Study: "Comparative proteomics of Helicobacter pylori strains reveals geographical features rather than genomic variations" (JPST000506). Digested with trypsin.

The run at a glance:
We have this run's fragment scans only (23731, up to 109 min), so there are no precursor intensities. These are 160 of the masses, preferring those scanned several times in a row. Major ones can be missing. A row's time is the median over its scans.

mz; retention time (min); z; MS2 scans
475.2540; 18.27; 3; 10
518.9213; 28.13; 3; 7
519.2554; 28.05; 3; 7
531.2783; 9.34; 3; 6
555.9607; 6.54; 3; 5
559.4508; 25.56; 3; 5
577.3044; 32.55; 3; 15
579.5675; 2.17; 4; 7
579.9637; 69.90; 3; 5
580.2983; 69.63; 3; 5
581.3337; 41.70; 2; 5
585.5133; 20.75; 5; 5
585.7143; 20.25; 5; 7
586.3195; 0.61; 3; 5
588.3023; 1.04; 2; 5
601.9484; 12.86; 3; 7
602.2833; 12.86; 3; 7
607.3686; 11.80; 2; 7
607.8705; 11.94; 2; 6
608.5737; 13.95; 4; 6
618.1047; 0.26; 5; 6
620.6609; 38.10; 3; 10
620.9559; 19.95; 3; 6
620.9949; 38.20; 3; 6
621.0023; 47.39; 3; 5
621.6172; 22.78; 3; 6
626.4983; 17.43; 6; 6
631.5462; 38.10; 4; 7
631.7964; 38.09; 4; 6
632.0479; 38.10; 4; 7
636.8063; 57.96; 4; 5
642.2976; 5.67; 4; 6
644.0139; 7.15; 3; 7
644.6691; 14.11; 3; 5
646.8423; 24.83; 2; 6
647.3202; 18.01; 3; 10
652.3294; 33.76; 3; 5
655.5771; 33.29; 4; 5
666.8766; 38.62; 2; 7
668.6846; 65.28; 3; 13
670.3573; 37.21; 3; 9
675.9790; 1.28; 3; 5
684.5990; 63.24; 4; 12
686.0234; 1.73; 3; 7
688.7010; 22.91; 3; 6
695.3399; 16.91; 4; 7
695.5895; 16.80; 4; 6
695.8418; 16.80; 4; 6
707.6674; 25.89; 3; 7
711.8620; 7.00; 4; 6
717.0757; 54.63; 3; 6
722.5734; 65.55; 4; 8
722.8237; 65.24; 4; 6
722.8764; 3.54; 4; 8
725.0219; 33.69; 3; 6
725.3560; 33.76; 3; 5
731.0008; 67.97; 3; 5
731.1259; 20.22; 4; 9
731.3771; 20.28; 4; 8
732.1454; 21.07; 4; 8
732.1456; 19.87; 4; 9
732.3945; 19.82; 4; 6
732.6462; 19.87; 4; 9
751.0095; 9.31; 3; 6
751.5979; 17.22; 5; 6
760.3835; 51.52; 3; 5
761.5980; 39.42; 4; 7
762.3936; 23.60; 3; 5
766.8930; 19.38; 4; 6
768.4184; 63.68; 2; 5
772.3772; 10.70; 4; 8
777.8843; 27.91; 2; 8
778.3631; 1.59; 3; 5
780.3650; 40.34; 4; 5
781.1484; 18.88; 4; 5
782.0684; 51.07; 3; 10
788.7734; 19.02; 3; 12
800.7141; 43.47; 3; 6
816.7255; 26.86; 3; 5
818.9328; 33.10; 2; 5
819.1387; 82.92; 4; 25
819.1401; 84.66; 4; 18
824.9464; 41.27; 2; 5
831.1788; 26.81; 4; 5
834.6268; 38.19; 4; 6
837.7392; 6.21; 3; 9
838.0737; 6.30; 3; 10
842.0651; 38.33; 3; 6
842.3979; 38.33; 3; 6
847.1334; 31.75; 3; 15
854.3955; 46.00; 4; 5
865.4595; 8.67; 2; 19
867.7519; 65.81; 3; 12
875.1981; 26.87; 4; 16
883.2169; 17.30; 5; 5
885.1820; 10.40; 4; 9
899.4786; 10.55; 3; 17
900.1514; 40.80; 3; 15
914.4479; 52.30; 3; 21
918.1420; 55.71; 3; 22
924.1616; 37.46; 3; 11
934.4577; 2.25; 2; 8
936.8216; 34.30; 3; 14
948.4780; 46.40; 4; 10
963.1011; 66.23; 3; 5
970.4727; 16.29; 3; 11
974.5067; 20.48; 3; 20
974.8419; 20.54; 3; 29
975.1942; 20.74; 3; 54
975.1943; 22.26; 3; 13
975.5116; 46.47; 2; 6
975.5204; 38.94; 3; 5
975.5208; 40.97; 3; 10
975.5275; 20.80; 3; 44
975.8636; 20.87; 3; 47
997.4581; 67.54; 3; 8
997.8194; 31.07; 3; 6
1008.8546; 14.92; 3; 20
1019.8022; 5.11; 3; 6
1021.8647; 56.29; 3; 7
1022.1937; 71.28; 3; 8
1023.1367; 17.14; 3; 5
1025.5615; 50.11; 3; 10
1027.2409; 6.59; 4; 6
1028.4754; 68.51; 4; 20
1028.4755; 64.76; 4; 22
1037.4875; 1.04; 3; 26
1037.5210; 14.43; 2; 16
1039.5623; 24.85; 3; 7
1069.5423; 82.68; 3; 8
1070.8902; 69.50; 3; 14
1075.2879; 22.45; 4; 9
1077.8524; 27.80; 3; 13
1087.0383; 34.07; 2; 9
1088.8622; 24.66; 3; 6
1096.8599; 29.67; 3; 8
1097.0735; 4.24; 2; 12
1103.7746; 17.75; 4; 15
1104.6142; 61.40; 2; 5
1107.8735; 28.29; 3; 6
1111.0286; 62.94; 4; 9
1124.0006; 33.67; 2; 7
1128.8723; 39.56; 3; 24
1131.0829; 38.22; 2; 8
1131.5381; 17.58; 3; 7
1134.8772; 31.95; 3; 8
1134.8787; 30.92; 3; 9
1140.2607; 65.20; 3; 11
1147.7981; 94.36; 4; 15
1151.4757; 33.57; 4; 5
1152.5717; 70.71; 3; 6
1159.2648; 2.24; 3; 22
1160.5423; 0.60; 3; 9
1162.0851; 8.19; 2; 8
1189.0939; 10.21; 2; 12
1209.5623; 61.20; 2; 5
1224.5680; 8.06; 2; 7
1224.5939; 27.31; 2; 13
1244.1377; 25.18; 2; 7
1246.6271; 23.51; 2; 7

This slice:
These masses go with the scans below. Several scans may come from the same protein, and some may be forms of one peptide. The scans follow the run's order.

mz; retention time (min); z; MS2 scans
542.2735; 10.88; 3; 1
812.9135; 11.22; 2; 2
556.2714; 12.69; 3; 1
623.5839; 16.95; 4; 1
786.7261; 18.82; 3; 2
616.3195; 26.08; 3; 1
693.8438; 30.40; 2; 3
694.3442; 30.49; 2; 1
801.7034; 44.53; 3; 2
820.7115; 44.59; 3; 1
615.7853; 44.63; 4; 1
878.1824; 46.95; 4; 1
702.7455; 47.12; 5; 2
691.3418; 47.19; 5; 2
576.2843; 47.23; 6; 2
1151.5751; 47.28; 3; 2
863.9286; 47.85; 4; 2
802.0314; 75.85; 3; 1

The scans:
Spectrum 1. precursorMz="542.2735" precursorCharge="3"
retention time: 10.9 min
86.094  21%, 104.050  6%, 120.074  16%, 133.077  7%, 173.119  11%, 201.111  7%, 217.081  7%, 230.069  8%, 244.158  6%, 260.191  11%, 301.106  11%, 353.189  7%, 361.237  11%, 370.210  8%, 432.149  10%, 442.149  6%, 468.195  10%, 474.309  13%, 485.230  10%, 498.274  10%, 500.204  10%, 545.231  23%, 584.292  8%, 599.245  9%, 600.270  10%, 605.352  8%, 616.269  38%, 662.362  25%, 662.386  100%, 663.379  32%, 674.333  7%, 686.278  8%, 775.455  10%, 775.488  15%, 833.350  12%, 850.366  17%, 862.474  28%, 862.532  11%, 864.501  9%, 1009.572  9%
Sequences that fit: {"MANDLALSFGMLTLK": "90%"}
From: a variant or close relative of 3-dehydroquinate synthase (aroB, A0AAE7ANP7)
Fragment annotation: {"y(2)": 260.191, "y(3)": 361.237, "y(5)": 605.352, "y(6)": 662.386, "y(9)": 1009.572, "b(4)": 432.149, "b(5)": 545.231, "b(6)": 616.269, "b(6)-NH3": 599.245, "imm L/I": 86.094, "imm M": 104.050}

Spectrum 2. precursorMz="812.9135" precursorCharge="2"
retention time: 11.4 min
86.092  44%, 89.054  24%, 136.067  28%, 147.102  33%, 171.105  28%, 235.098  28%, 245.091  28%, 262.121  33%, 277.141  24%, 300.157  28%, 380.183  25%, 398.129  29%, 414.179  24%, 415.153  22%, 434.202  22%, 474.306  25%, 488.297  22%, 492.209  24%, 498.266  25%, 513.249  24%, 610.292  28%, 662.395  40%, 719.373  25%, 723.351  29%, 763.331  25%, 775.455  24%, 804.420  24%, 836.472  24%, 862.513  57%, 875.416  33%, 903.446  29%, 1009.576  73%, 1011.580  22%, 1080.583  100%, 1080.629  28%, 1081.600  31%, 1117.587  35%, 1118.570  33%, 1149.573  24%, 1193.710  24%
Sequences that fit: {"FNPEQFEIIGFRK": "90%"}
From: Adenosine deaminase (BB468_06855, A0A1V3AY47)
Fragment annotation: {"y(7)": 862.513, "y(8)": 1009.576, "b(2)": 262.121, "b(6)": 763.331, "b(9)": 1118.570, "b(2)-NH3": 245.091, "precursor-NH3++": 804.420}

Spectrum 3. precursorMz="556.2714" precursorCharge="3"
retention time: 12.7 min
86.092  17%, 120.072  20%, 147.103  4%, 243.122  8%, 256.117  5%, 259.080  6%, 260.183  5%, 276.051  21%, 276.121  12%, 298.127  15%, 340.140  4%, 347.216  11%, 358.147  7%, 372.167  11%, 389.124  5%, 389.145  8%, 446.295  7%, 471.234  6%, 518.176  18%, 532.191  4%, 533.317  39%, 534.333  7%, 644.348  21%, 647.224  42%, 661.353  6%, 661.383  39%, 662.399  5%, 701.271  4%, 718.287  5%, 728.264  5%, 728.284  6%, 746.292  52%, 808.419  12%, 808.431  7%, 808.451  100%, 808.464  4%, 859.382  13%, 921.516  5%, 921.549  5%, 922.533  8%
Sequences that fit: {"DC(+57.02)LEEVIFQSVSIK": "90%"}
From: 3-dehydroquinate synthase (aroB, A0AAE7ANP7)
Fragment annotation: {"y(4)": 446.295, "y(6)": 661.383, "y(7)": 808.451, "b(3)": 389.145, "b(5)": 647.224, "b(6)": 746.292, "b(7)": 859.382, "b(6)-H2O": 728.284}

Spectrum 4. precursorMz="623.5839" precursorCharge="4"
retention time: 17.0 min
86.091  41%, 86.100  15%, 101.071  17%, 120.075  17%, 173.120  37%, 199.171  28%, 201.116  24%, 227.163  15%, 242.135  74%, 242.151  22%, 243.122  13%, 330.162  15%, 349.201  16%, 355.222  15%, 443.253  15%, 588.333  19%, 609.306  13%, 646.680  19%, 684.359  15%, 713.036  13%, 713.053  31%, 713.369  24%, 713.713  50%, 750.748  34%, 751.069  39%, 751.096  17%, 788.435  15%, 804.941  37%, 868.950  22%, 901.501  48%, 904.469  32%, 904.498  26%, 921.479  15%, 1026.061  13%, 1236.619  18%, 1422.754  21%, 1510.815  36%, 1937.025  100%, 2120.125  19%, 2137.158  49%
Sequences that fit: {"GALISLEAQVSHRLDALENSVIR": "90%"}
From: Cupin domain-containing protein (BCM300_00946, A0A1W0VMM1)
Fragment annotation: {"y(8)": 901.501, "y(12)": 1422.754, "y(14)++": 804.941, "y(16)++": 904.498, "y(17)": 1937.025, "y(19)": 2137.158, "y(19)+++": 713.053, "y(20)+++": 750.748, "y(21)+++": 788.435, "b(3)": 242.151, "y(19)-NH3": 2120.125, "a(2)": 101.071, "internal-ISLE": 443.253}

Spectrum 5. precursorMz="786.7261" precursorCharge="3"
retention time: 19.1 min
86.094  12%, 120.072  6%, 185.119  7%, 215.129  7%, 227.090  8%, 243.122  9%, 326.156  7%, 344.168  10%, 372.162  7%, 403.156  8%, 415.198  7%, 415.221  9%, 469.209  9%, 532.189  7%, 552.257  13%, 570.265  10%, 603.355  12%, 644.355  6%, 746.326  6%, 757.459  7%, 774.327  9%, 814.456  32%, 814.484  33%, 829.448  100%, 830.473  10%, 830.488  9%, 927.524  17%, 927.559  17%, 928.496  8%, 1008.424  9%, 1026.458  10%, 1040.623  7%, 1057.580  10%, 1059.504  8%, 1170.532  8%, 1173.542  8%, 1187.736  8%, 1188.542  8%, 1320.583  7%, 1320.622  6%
Sequences that fit: {"ALETLEC(+57.02)LEELEVPEIETIK": "60%"}
From: Periplasmic protein (BB406_06630, A0AAE5U882), if the peptide is right
Fragment annotation: {"y(9)": 1057.580, "b(4)": 415.221, "b(9)": 1059.504, "b(10)": 1188.542, "b(10)-H2O": 1170.532, "imm L/I": 86.094}
Likely interfering peptide: TNATHSNAQTFFILGINEILR (3+, m/z 787.40): y(6) 757.459, y(7) 814.484, y(8) 927.559, b(10) 1026.458

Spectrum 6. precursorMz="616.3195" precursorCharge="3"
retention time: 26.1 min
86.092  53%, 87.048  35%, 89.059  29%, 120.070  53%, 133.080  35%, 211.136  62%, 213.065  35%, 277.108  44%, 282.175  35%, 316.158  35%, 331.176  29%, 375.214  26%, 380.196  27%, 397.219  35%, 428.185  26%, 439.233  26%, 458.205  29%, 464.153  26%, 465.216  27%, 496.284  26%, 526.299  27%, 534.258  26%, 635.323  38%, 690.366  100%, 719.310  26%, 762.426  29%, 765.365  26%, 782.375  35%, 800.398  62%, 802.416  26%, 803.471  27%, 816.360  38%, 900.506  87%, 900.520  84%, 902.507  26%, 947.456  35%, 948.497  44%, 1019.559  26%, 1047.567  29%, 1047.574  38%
Sequences that fit: unassigned

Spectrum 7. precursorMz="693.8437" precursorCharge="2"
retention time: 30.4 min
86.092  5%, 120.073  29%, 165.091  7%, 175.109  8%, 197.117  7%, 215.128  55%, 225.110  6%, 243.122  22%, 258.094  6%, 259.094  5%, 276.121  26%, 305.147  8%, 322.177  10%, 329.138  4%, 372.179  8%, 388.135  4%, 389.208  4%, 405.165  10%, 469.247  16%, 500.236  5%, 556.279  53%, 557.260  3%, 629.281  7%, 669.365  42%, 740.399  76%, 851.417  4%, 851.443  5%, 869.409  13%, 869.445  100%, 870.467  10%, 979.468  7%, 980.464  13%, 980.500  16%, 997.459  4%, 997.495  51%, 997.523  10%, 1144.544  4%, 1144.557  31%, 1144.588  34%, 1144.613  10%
Sequences that fit: {"EIFQEALSFFR": "99%"}
From: Tetratricopeptide repeat protein (B0X64_03380, A0A2A6UWK5)
Fragment annotation: {"y(2)": 322.177, "y(3)": 469.247, "y(4)": 556.279, "y(5)": 669.365, "y(6)": 740.399, "y(7)": 869.445, "y(8)": 997.523, "y(9)": 1144.588, "y(7)-H2O": 851.443, "y(8)-NH3": 980.500, "b(4)-H2O": 500.236, "b(5)-H2O": 629.281, "imm L/I": 86.092}

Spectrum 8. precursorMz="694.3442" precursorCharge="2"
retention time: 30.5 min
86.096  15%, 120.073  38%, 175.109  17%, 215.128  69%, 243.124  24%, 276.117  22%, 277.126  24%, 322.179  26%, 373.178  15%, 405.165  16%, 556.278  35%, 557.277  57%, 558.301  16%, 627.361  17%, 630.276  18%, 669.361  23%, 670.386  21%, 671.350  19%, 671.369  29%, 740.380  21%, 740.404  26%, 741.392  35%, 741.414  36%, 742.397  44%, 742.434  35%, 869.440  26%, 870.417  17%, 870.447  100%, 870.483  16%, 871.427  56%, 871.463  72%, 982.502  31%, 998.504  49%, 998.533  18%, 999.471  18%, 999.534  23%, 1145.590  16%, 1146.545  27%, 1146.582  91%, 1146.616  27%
Sequences that fit: {"EIFEEALSFFR": "75%", "EIFQEALSFFR at M+1": "10%"}
From: Tetratricopeptide repeat protein (B0X64_03380, A0A2A6UWK5) (or a close relative), if the peptide is right
Fragment annotation (best match): {"y(2)": 322.179, "y(4)": 556.278, "y(5)": 669.361, "y(6)": 740.404, "y(7)": 869.440, "y(8)": 998.504, "b(5)-H2O": 630.276, "imm L/I": 86.096}

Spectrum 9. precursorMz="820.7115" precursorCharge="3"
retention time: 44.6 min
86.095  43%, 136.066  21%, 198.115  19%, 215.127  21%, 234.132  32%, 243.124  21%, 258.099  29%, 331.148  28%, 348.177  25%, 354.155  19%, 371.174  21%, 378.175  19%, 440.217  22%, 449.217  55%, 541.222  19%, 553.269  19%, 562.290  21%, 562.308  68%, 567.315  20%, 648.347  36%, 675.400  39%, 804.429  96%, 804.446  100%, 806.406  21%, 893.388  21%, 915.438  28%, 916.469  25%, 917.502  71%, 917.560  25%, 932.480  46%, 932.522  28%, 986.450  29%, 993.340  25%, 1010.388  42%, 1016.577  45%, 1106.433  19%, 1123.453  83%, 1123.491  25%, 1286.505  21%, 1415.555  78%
Sequences that fit: {"(+57.02)-NDDNIDHEIYELQEILTNSK": "25%"}
From: DUF5644 domain-containing protein (F7218_01720, A0A7K1NYY0), if the peptide is right
Fragment annotation: {"y(6)": 675.400, "y(7)": 804.446, "y(8)": 932.522, "y(15)++": 916.469, "b(8)": 1010.388, "b(9)": 1123.453, "b(10)": 1286.505, "b(11)": 1415.555, "b(14)++": 893.388, "b(8)-NH3": 993.340, "b(9)-NH3": 1106.433, "imm L/I": 86.095}

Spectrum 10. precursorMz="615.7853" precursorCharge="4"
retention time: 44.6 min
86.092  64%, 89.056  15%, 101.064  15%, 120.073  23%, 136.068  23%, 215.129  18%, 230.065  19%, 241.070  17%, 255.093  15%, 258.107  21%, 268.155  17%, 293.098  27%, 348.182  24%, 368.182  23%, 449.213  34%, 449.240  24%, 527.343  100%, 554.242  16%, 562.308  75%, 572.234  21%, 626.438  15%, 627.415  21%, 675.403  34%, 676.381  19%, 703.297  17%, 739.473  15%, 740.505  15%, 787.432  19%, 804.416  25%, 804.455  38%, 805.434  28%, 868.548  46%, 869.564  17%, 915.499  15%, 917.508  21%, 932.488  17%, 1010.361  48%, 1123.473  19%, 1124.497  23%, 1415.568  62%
Sequences that fit: {"(+57.02)-NDDNIDHEIYELQEILTNSK": "35%", "NDDNIDH(+57.02)EIYELQEILTNSK": "20%", "NDDNIDHE(+57.02)IYELQEILTNSK": "5%"}
From: DUF5644 domain-containing protein (F7218_01720, A0A7K1NYY0), if the peptide is right
Fragment annotation (best match): {"y(3)": 348.182, "y(4)": 449.240, "y(5)": 562.308, "y(6)": 675.403, "y(7)": 804.455, "y(8)": 932.488, "b(8)": 1010.361, "b(9)": 1123.473, "b(11)": 1415.568, "y(7)-NH3": 787.432}

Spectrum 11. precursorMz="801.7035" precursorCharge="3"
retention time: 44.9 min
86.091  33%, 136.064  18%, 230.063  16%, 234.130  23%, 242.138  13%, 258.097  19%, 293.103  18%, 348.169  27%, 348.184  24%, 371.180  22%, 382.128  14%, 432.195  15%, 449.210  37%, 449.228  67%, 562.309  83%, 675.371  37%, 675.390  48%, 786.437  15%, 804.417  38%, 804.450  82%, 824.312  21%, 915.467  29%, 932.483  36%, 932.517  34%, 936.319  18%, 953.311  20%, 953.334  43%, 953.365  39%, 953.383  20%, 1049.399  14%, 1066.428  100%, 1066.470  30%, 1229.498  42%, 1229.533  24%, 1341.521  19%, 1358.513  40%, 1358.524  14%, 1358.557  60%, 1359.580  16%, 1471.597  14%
Sequences that fit: {"NDDNIDHEIYELQEILTNSK": "99%"}
From: DUF5644 domain-containing protein (F7218_01720, A0A7K1NYY0)
Fragment annotation: {"y(3)": 348.184, "y(4)": 449.228, "y(5)": 562.309, "y(6)": 675.390, "y(7)": 804.450, "y(8)": 932.517, "b(7)": 824.312, "b(8)": 953.365, "b(9)": 1066.428, "b(10)": 1229.498, "b(11)": 1358.557, "b(12)": 1471.597, "y(7)-H2O": 786.437, "y(8)-NH3": 915.467, "b(8)-NH3": 936.319, "b(9)-NH3": 1049.399, "b(11)-NH3": 1341.521}

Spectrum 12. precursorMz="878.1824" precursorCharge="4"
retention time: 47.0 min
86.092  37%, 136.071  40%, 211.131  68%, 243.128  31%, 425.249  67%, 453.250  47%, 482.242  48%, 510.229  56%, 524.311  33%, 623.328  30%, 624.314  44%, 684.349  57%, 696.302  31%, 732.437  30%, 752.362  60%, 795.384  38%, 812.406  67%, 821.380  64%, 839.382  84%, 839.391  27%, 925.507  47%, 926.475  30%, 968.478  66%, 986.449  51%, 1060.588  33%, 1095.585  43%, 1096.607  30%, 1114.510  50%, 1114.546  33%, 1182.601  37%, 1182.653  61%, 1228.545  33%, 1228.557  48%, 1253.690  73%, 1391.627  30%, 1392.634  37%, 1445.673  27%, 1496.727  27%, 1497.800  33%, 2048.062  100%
Sequences that fit: {"APH(+57.02)FLESFQNYAPLLEVNEASGLLQC(+57.02)VHLR": "25%", "(+57.02)-APHFLESFQNYAPLLEVNEASGLLQC(+57.02)VHLR": "10%"}
From: a variant or close relative of DUF5644 domain-containing protein (F7218_01720, A0A7K1NYY0), if the peptide is right
Fragment annotation (best match): {"y(5)": 684.349, "y(6)": 812.406, "y(7)": 925.507, "y(9)": 1095.585, "y(10)": 1182.653, "y(11)": 1253.690, "y(13)": 1496.727, "y(18)": 2048.062, "b(5)": 623.328, "b(6)": 752.362, "b(7)": 839.391, "b(8)": 986.449, "b(9)": 1114.546, "b(10)": 1228.557, "b(11)": 1391.627, "b(11)++": 696.302, "y(6)-NH3": 795.384, "b(7)-H2O": 821.380, "b(8)-H2O": 968.478, "b(12)-NH3": 1445.673, "b(11) M+1": 1392.634}

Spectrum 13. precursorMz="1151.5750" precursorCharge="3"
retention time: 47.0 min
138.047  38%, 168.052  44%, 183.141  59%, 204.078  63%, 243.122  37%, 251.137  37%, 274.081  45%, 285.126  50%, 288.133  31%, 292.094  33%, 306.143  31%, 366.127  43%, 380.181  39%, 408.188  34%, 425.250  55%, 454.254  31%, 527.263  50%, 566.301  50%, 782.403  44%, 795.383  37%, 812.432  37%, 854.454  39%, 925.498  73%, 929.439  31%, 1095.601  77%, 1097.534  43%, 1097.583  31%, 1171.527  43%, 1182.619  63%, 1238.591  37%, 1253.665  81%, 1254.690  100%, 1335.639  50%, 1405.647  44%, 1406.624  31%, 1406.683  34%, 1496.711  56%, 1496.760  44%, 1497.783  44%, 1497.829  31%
Sequences that fit: {"APHFLESFQNYAPLLEVNEASGLLQC(+57.02)VHLR": "90%"}
From: a variant or close relative of DUF5644 domain-containing protein (F7218_01720, A0A7K1NYY0)
Fragment annotation: {"y(6)": 812.432, "y(7)": 925.498, "y(9)": 1095.601, "y(10)": 1182.619, "y(11)": 1253.665, "y(13)": 1496.760, "b(5)": 566.301, "b(8)": 929.439, "b(10)": 1171.527, "b(12)": 1405.647, "y(6)-NH3": 795.383}

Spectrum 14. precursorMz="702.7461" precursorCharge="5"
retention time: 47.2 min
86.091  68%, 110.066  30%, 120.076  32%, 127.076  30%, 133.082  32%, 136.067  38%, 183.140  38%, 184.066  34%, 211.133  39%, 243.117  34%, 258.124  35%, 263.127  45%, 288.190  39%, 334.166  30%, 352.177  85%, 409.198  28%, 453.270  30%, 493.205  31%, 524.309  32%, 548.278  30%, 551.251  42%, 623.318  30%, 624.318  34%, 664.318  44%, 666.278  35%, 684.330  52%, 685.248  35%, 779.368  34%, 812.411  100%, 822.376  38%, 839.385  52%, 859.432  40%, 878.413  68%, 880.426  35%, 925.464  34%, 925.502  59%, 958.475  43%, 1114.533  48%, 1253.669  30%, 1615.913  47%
Sequences that fit: {"APH(+57.02)FLESFQNYAPLLEVNEASGLLQC(+57.02)VHLR": "25%", "(+57.02)-APHFLESFQNYAPLLEVNEASGLLQC(+57.02)VHLR": "10%"}
From: a variant or close relative of DUF5644 domain-containing protein (F7218_01720, A0A7K1NYY0), if the peptide is right
Fragment annotation (best match): {"y(6)": 812.411, "y(7)": 925.502, "y(11)": 1253.669, "b(5)": 623.318, "b(7)": 839.385, "b(9)": 1114.533, "y(5)-NH3++": 334.166}

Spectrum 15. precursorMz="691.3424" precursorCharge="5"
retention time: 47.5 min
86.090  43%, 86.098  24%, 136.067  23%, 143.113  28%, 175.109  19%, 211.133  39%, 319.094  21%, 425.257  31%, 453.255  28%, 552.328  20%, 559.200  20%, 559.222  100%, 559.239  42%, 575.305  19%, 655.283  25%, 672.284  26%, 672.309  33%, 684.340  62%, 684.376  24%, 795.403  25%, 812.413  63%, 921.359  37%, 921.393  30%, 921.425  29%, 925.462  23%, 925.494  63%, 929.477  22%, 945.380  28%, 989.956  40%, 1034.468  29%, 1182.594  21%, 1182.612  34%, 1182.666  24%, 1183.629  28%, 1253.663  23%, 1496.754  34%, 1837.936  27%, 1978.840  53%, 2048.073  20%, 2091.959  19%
Same neutral mass as scan 13, at another charge and at about the same time. The peaks in common include that scan's y(6), y(7), y(11) and y(13).
Sequences that fit: {"APHFLESFQNYAPLLEVNEASGLLQC(+57.02)VHLR": "90%"}
From: a variant or close relative of DUF5644 domain-containing protein (F7218_01720, A0A7K1NYY0)
Fragment annotation: {"y(3)": 425.257, "y(6)": 812.413, "y(7)": 925.494, "y(11)": 1253.663, "y(13)": 1496.754, "y(16)": 1837.936, "y(18)": 2048.073}

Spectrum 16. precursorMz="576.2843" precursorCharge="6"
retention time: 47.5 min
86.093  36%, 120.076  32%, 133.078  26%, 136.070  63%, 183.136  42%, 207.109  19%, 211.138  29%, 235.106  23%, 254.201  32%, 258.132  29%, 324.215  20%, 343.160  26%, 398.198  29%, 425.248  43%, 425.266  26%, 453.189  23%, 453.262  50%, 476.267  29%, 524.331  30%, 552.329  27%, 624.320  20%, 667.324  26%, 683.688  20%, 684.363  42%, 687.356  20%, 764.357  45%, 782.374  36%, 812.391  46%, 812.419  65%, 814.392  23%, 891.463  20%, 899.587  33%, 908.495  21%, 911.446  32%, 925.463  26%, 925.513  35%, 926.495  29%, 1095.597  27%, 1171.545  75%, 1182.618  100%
The same neutral mass as scan 15, at another charge and at about the same time. Recurring here: that scan's y(3), y(6) and y(7).
Sequences that fit: {"APHFLESFQNYAPLLEVNEASGLLQC(+57.02)VHLR": "90%"}
From: a variant or close relative of DUF5644 domain-containing protein (F7218_01720, A0A7K1NYY0)
Fragment annotation: {"y(3)": 425.266, "y(4)": 524.331, "y(5)": 684.363, "y(6)": 812.419, "y(7)": 925.513, "y(9)": 1095.597, "y(10)": 1182.618, "b(7)": 782.374, "b(10)": 1171.545, "y(5)-NH3": 667.324, "y(6)-NH3++": 398.198, "y(7)-NH3": 908.495, "b(8)-H2O": 911.446, "internal-EVN": 343.160}

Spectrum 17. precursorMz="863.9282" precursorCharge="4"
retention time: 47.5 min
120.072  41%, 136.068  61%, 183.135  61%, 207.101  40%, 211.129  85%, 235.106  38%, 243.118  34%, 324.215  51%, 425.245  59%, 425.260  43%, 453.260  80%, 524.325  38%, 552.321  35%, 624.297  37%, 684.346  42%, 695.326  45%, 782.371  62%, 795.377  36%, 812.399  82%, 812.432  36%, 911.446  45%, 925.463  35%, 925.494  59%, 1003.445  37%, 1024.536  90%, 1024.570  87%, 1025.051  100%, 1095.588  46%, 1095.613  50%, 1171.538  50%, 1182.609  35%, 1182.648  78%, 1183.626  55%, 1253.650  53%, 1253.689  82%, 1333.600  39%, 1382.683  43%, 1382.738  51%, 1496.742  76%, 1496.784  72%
Same neutral mass as scan 15, at another charge and at about the same time. Shared peaks include that scan's y(3), y(6), y(7), y(11) and y(13).
Sequences that fit: {"APHFLESFQNYAPLLEVNEASGLLQC(+57.02)VHLR": "90%"}
From: a variant or close relative of DUF5644 domain-containing protein (F7218_01720, A0A7K1NYY0)
Fragment annotation: {"y(3)": 425.260, "y(4)": 524.325, "y(6)": 812.432, "y(7)": 925.494, "y(9)": 1095.613, "y(10)": 1182.648, "y(11)": 1253.689, "y(12)": 1382.738, "y(13)": 1496.784, "y(18)++": 1024.536, "b(7)": 782.371, "b(10)": 1171.538, "y(22)-H2O++": 1253.650, "b(8)-H2O": 911.446}

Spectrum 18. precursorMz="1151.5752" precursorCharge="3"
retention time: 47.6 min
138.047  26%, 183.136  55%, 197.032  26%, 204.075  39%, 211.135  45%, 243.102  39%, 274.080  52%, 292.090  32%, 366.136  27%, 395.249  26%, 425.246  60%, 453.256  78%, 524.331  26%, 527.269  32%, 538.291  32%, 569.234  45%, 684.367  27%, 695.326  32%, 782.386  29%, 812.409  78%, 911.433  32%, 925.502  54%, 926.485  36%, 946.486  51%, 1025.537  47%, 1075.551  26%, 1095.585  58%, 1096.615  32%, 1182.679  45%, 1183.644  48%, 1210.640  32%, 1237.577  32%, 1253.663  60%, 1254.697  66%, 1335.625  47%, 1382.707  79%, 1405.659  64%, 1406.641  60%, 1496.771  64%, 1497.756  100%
Same precursor as scan 13. Shared peaks include that scan's b(12), y(7), y(11) and y(13).
Sequences that fit: {"APHFLESFQNYAPLLEVNEASGLLQC(+57.02)VHLR": "90%"}
From: a variant or close relative of DUF5644 domain-containing protein (F7218_01720, A0A7K1NYY0)
Fragment annotation: {"y(4)": 524.331, "y(5)": 684.367, "y(6)": 812.409, "y(7)": 925.502, "y(11)": 1253.663, "y(12)": 1382.707, "y(13)": 1496.771, "b(7)": 782.386, "b(12)": 1405.659, "b(8)-H2O": 911.433}

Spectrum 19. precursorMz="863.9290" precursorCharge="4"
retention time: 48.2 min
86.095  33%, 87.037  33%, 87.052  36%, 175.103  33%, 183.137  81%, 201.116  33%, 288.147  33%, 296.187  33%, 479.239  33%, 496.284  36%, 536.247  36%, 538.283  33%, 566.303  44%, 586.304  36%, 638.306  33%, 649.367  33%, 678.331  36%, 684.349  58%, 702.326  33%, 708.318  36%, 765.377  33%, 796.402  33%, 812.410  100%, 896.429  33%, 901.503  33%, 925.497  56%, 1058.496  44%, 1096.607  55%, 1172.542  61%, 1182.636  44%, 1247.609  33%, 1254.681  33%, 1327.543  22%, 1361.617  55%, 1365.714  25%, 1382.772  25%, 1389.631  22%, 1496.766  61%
The same precursor as scan 17. The peaks in common include that scan's y(7), y(10) and y(13).
Sequences that fit: {"APHFLESFQNYAPLLEVNEASGLLQC(+57.02)VHLR": "60%"}
From: a variant or close relative of DUF5644 domain-containing protein (F7218_01720, A0A7K1NYY0), if the peptide is right
Fragment annotation: {"y(5)": 684.349, "y(6)": 812.410, "y(7)": 925.497, "y(10)": 1182.636, "y(13)": 1496.766, "b(5)": 566.303, "y(12)-NH3": 1365.714, "b(3)-H2O": 288.147, "imm L/I": 86.095}

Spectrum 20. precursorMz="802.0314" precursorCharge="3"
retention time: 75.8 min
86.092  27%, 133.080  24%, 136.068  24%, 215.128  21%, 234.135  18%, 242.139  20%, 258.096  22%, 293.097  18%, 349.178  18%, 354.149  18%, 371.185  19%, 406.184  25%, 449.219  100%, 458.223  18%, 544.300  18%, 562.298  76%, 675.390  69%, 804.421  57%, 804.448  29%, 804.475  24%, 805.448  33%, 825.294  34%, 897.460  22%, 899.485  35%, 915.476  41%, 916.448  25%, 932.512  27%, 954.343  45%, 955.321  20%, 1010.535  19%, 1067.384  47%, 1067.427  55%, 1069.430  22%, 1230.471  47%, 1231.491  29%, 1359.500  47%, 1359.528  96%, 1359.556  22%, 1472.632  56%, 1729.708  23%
Relative to scan 11, this peptide measures about 0.98 Da heavier. Recurring here: that scan's y(7) and y(8). Shifted by that mass: scan 11's b(7) to 825.294, b(8) to 954.343, b(9) to 1067.427, b(10) to 1230.471, b(11) to 1359.528.
Sequences that fit: {"N(+0.98)DDNIDHEIYELQEILTNSK": "70%", "NDDN(+0.98)IDHEIYELQEILTNSK": "15%"}
From: DUF5644 domain-containing protein (F7218_01720, A0A7K1NYY0)
Fragment annotation (best match): {"y(7)": 804.448, "y(8)": 932.512, "y(15)++": 916.448, "b(7)": 825.294, "b(8)": 954.343, "b(9)": 1067.427, "b(10)": 1230.471, "b(11)": 1359.528, "b(12)": 1472.632, "b(14)": 1729.708, "y(5)-H2O": 544.300, "y(8)-NH3": 915.476}

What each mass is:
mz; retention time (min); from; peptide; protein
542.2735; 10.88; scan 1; MANDLALSFGMLTLK; a variant or close relative of aroB
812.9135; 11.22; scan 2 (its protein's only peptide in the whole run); FNPEQFEIIGFRK; Adenosine deaminase (A0A1V3AY47) (rests on one peptide)
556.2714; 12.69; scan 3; DC(+57.02)LEEVIFQSVSIK; aroB
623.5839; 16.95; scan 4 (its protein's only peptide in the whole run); GALISLEAQVSHRLDALENSVIR; Cupin domain-containing protein (A0A1W0VMM1) (rests on one peptide)
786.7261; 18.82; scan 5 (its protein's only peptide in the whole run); ALETLEC(+57.02)LEELEVPEIETIK (uncertain); Periplasmic protein (A0AAE5U882), if the peptide is right (rests on one peptide)
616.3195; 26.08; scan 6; unlabelled; -
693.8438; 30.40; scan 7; EIFQEALSFFR; Tetratricopeptide repeat protein (A0A2A6UWK5)
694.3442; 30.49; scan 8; EIFEEALSFFR (uncertain); Tetratricopeptide repeat protein (A0A2A6UWK5) (or a close relative), if the peptide is right
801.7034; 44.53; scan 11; NDDNIDHEIYELQEILTNSK; DUF5644 domain-containing protein (A0A7K1NYY0)
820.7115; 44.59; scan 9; (+57.02)-NDDNIDHEIYELQEILTNSK (only a guess); DUF5644 domain-containing protein (A0A7K1NYY0), if the peptide is right
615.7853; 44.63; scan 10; (+57.02)-NDDNIDHEIYELQEILTNSK (only a guess); DUF5644 domain-containing protein (A0A7K1NYY0), if the peptide is right
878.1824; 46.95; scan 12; APH(+57.02)FLESFQNYAPLLEVNEASGLLQC(+57.02)VHLR (only a guess); a variant or close relative of DUF5644 domain-containing protein (A0A7K1NYY0), if the peptide is right
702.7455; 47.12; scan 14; APH(+57.02)FLESFQNYAPLLEVNEASGLLQC(+57.02)VHLR (only a guess); a variant or close relative of DUF5644 domain-containing protein (A0A7K1NYY0), if the peptide is right
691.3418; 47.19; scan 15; APHFLESFQNYAPLLEVNEASGLLQC(+57.02)VHLR; a variant or close relative of DUF5644 domain-containing protein (A0A7K1NYY0)
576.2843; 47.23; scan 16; APHFLESFQNYAPLLEVNEASGLLQC(+57.02)VHLR; a variant or close relative of DUF5644 domain-containing protein (A0A7K1NYY0)
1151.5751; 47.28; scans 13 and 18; APHFLESFQNYAPLLEVNEASGLLQC(+57.02)VHLR; a variant or close relative of DUF5644 domain-containing protein (A0A7K1NYY0)
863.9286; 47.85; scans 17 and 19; APHFLESFQNYAPLLEVNEASGLLQC(+57.02)VHLR; a variant or close relative of DUF5644 domain-containing protein (A0A7K1NYY0)
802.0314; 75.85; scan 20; N(+0.98)DDNIDHEIYELQEILTNSK (site uncertain); DUF5644 domain-containing protein (A0A7K1NYY0)

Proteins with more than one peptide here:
- Scans 1 and 3: 2 peptides of 3-dehydroquinate synthase (aroB, A0AAE7ANP7) or of its close relatives.
- Scans 11, 13, 15, 16, 17, 18 and 20: 2 peptides of DUF5644 domain-containing protein (F7218_01720, A0A7K1NYY0) or of its close relatives. Scans 9, 10, 12, 14 and 19 may belong here too.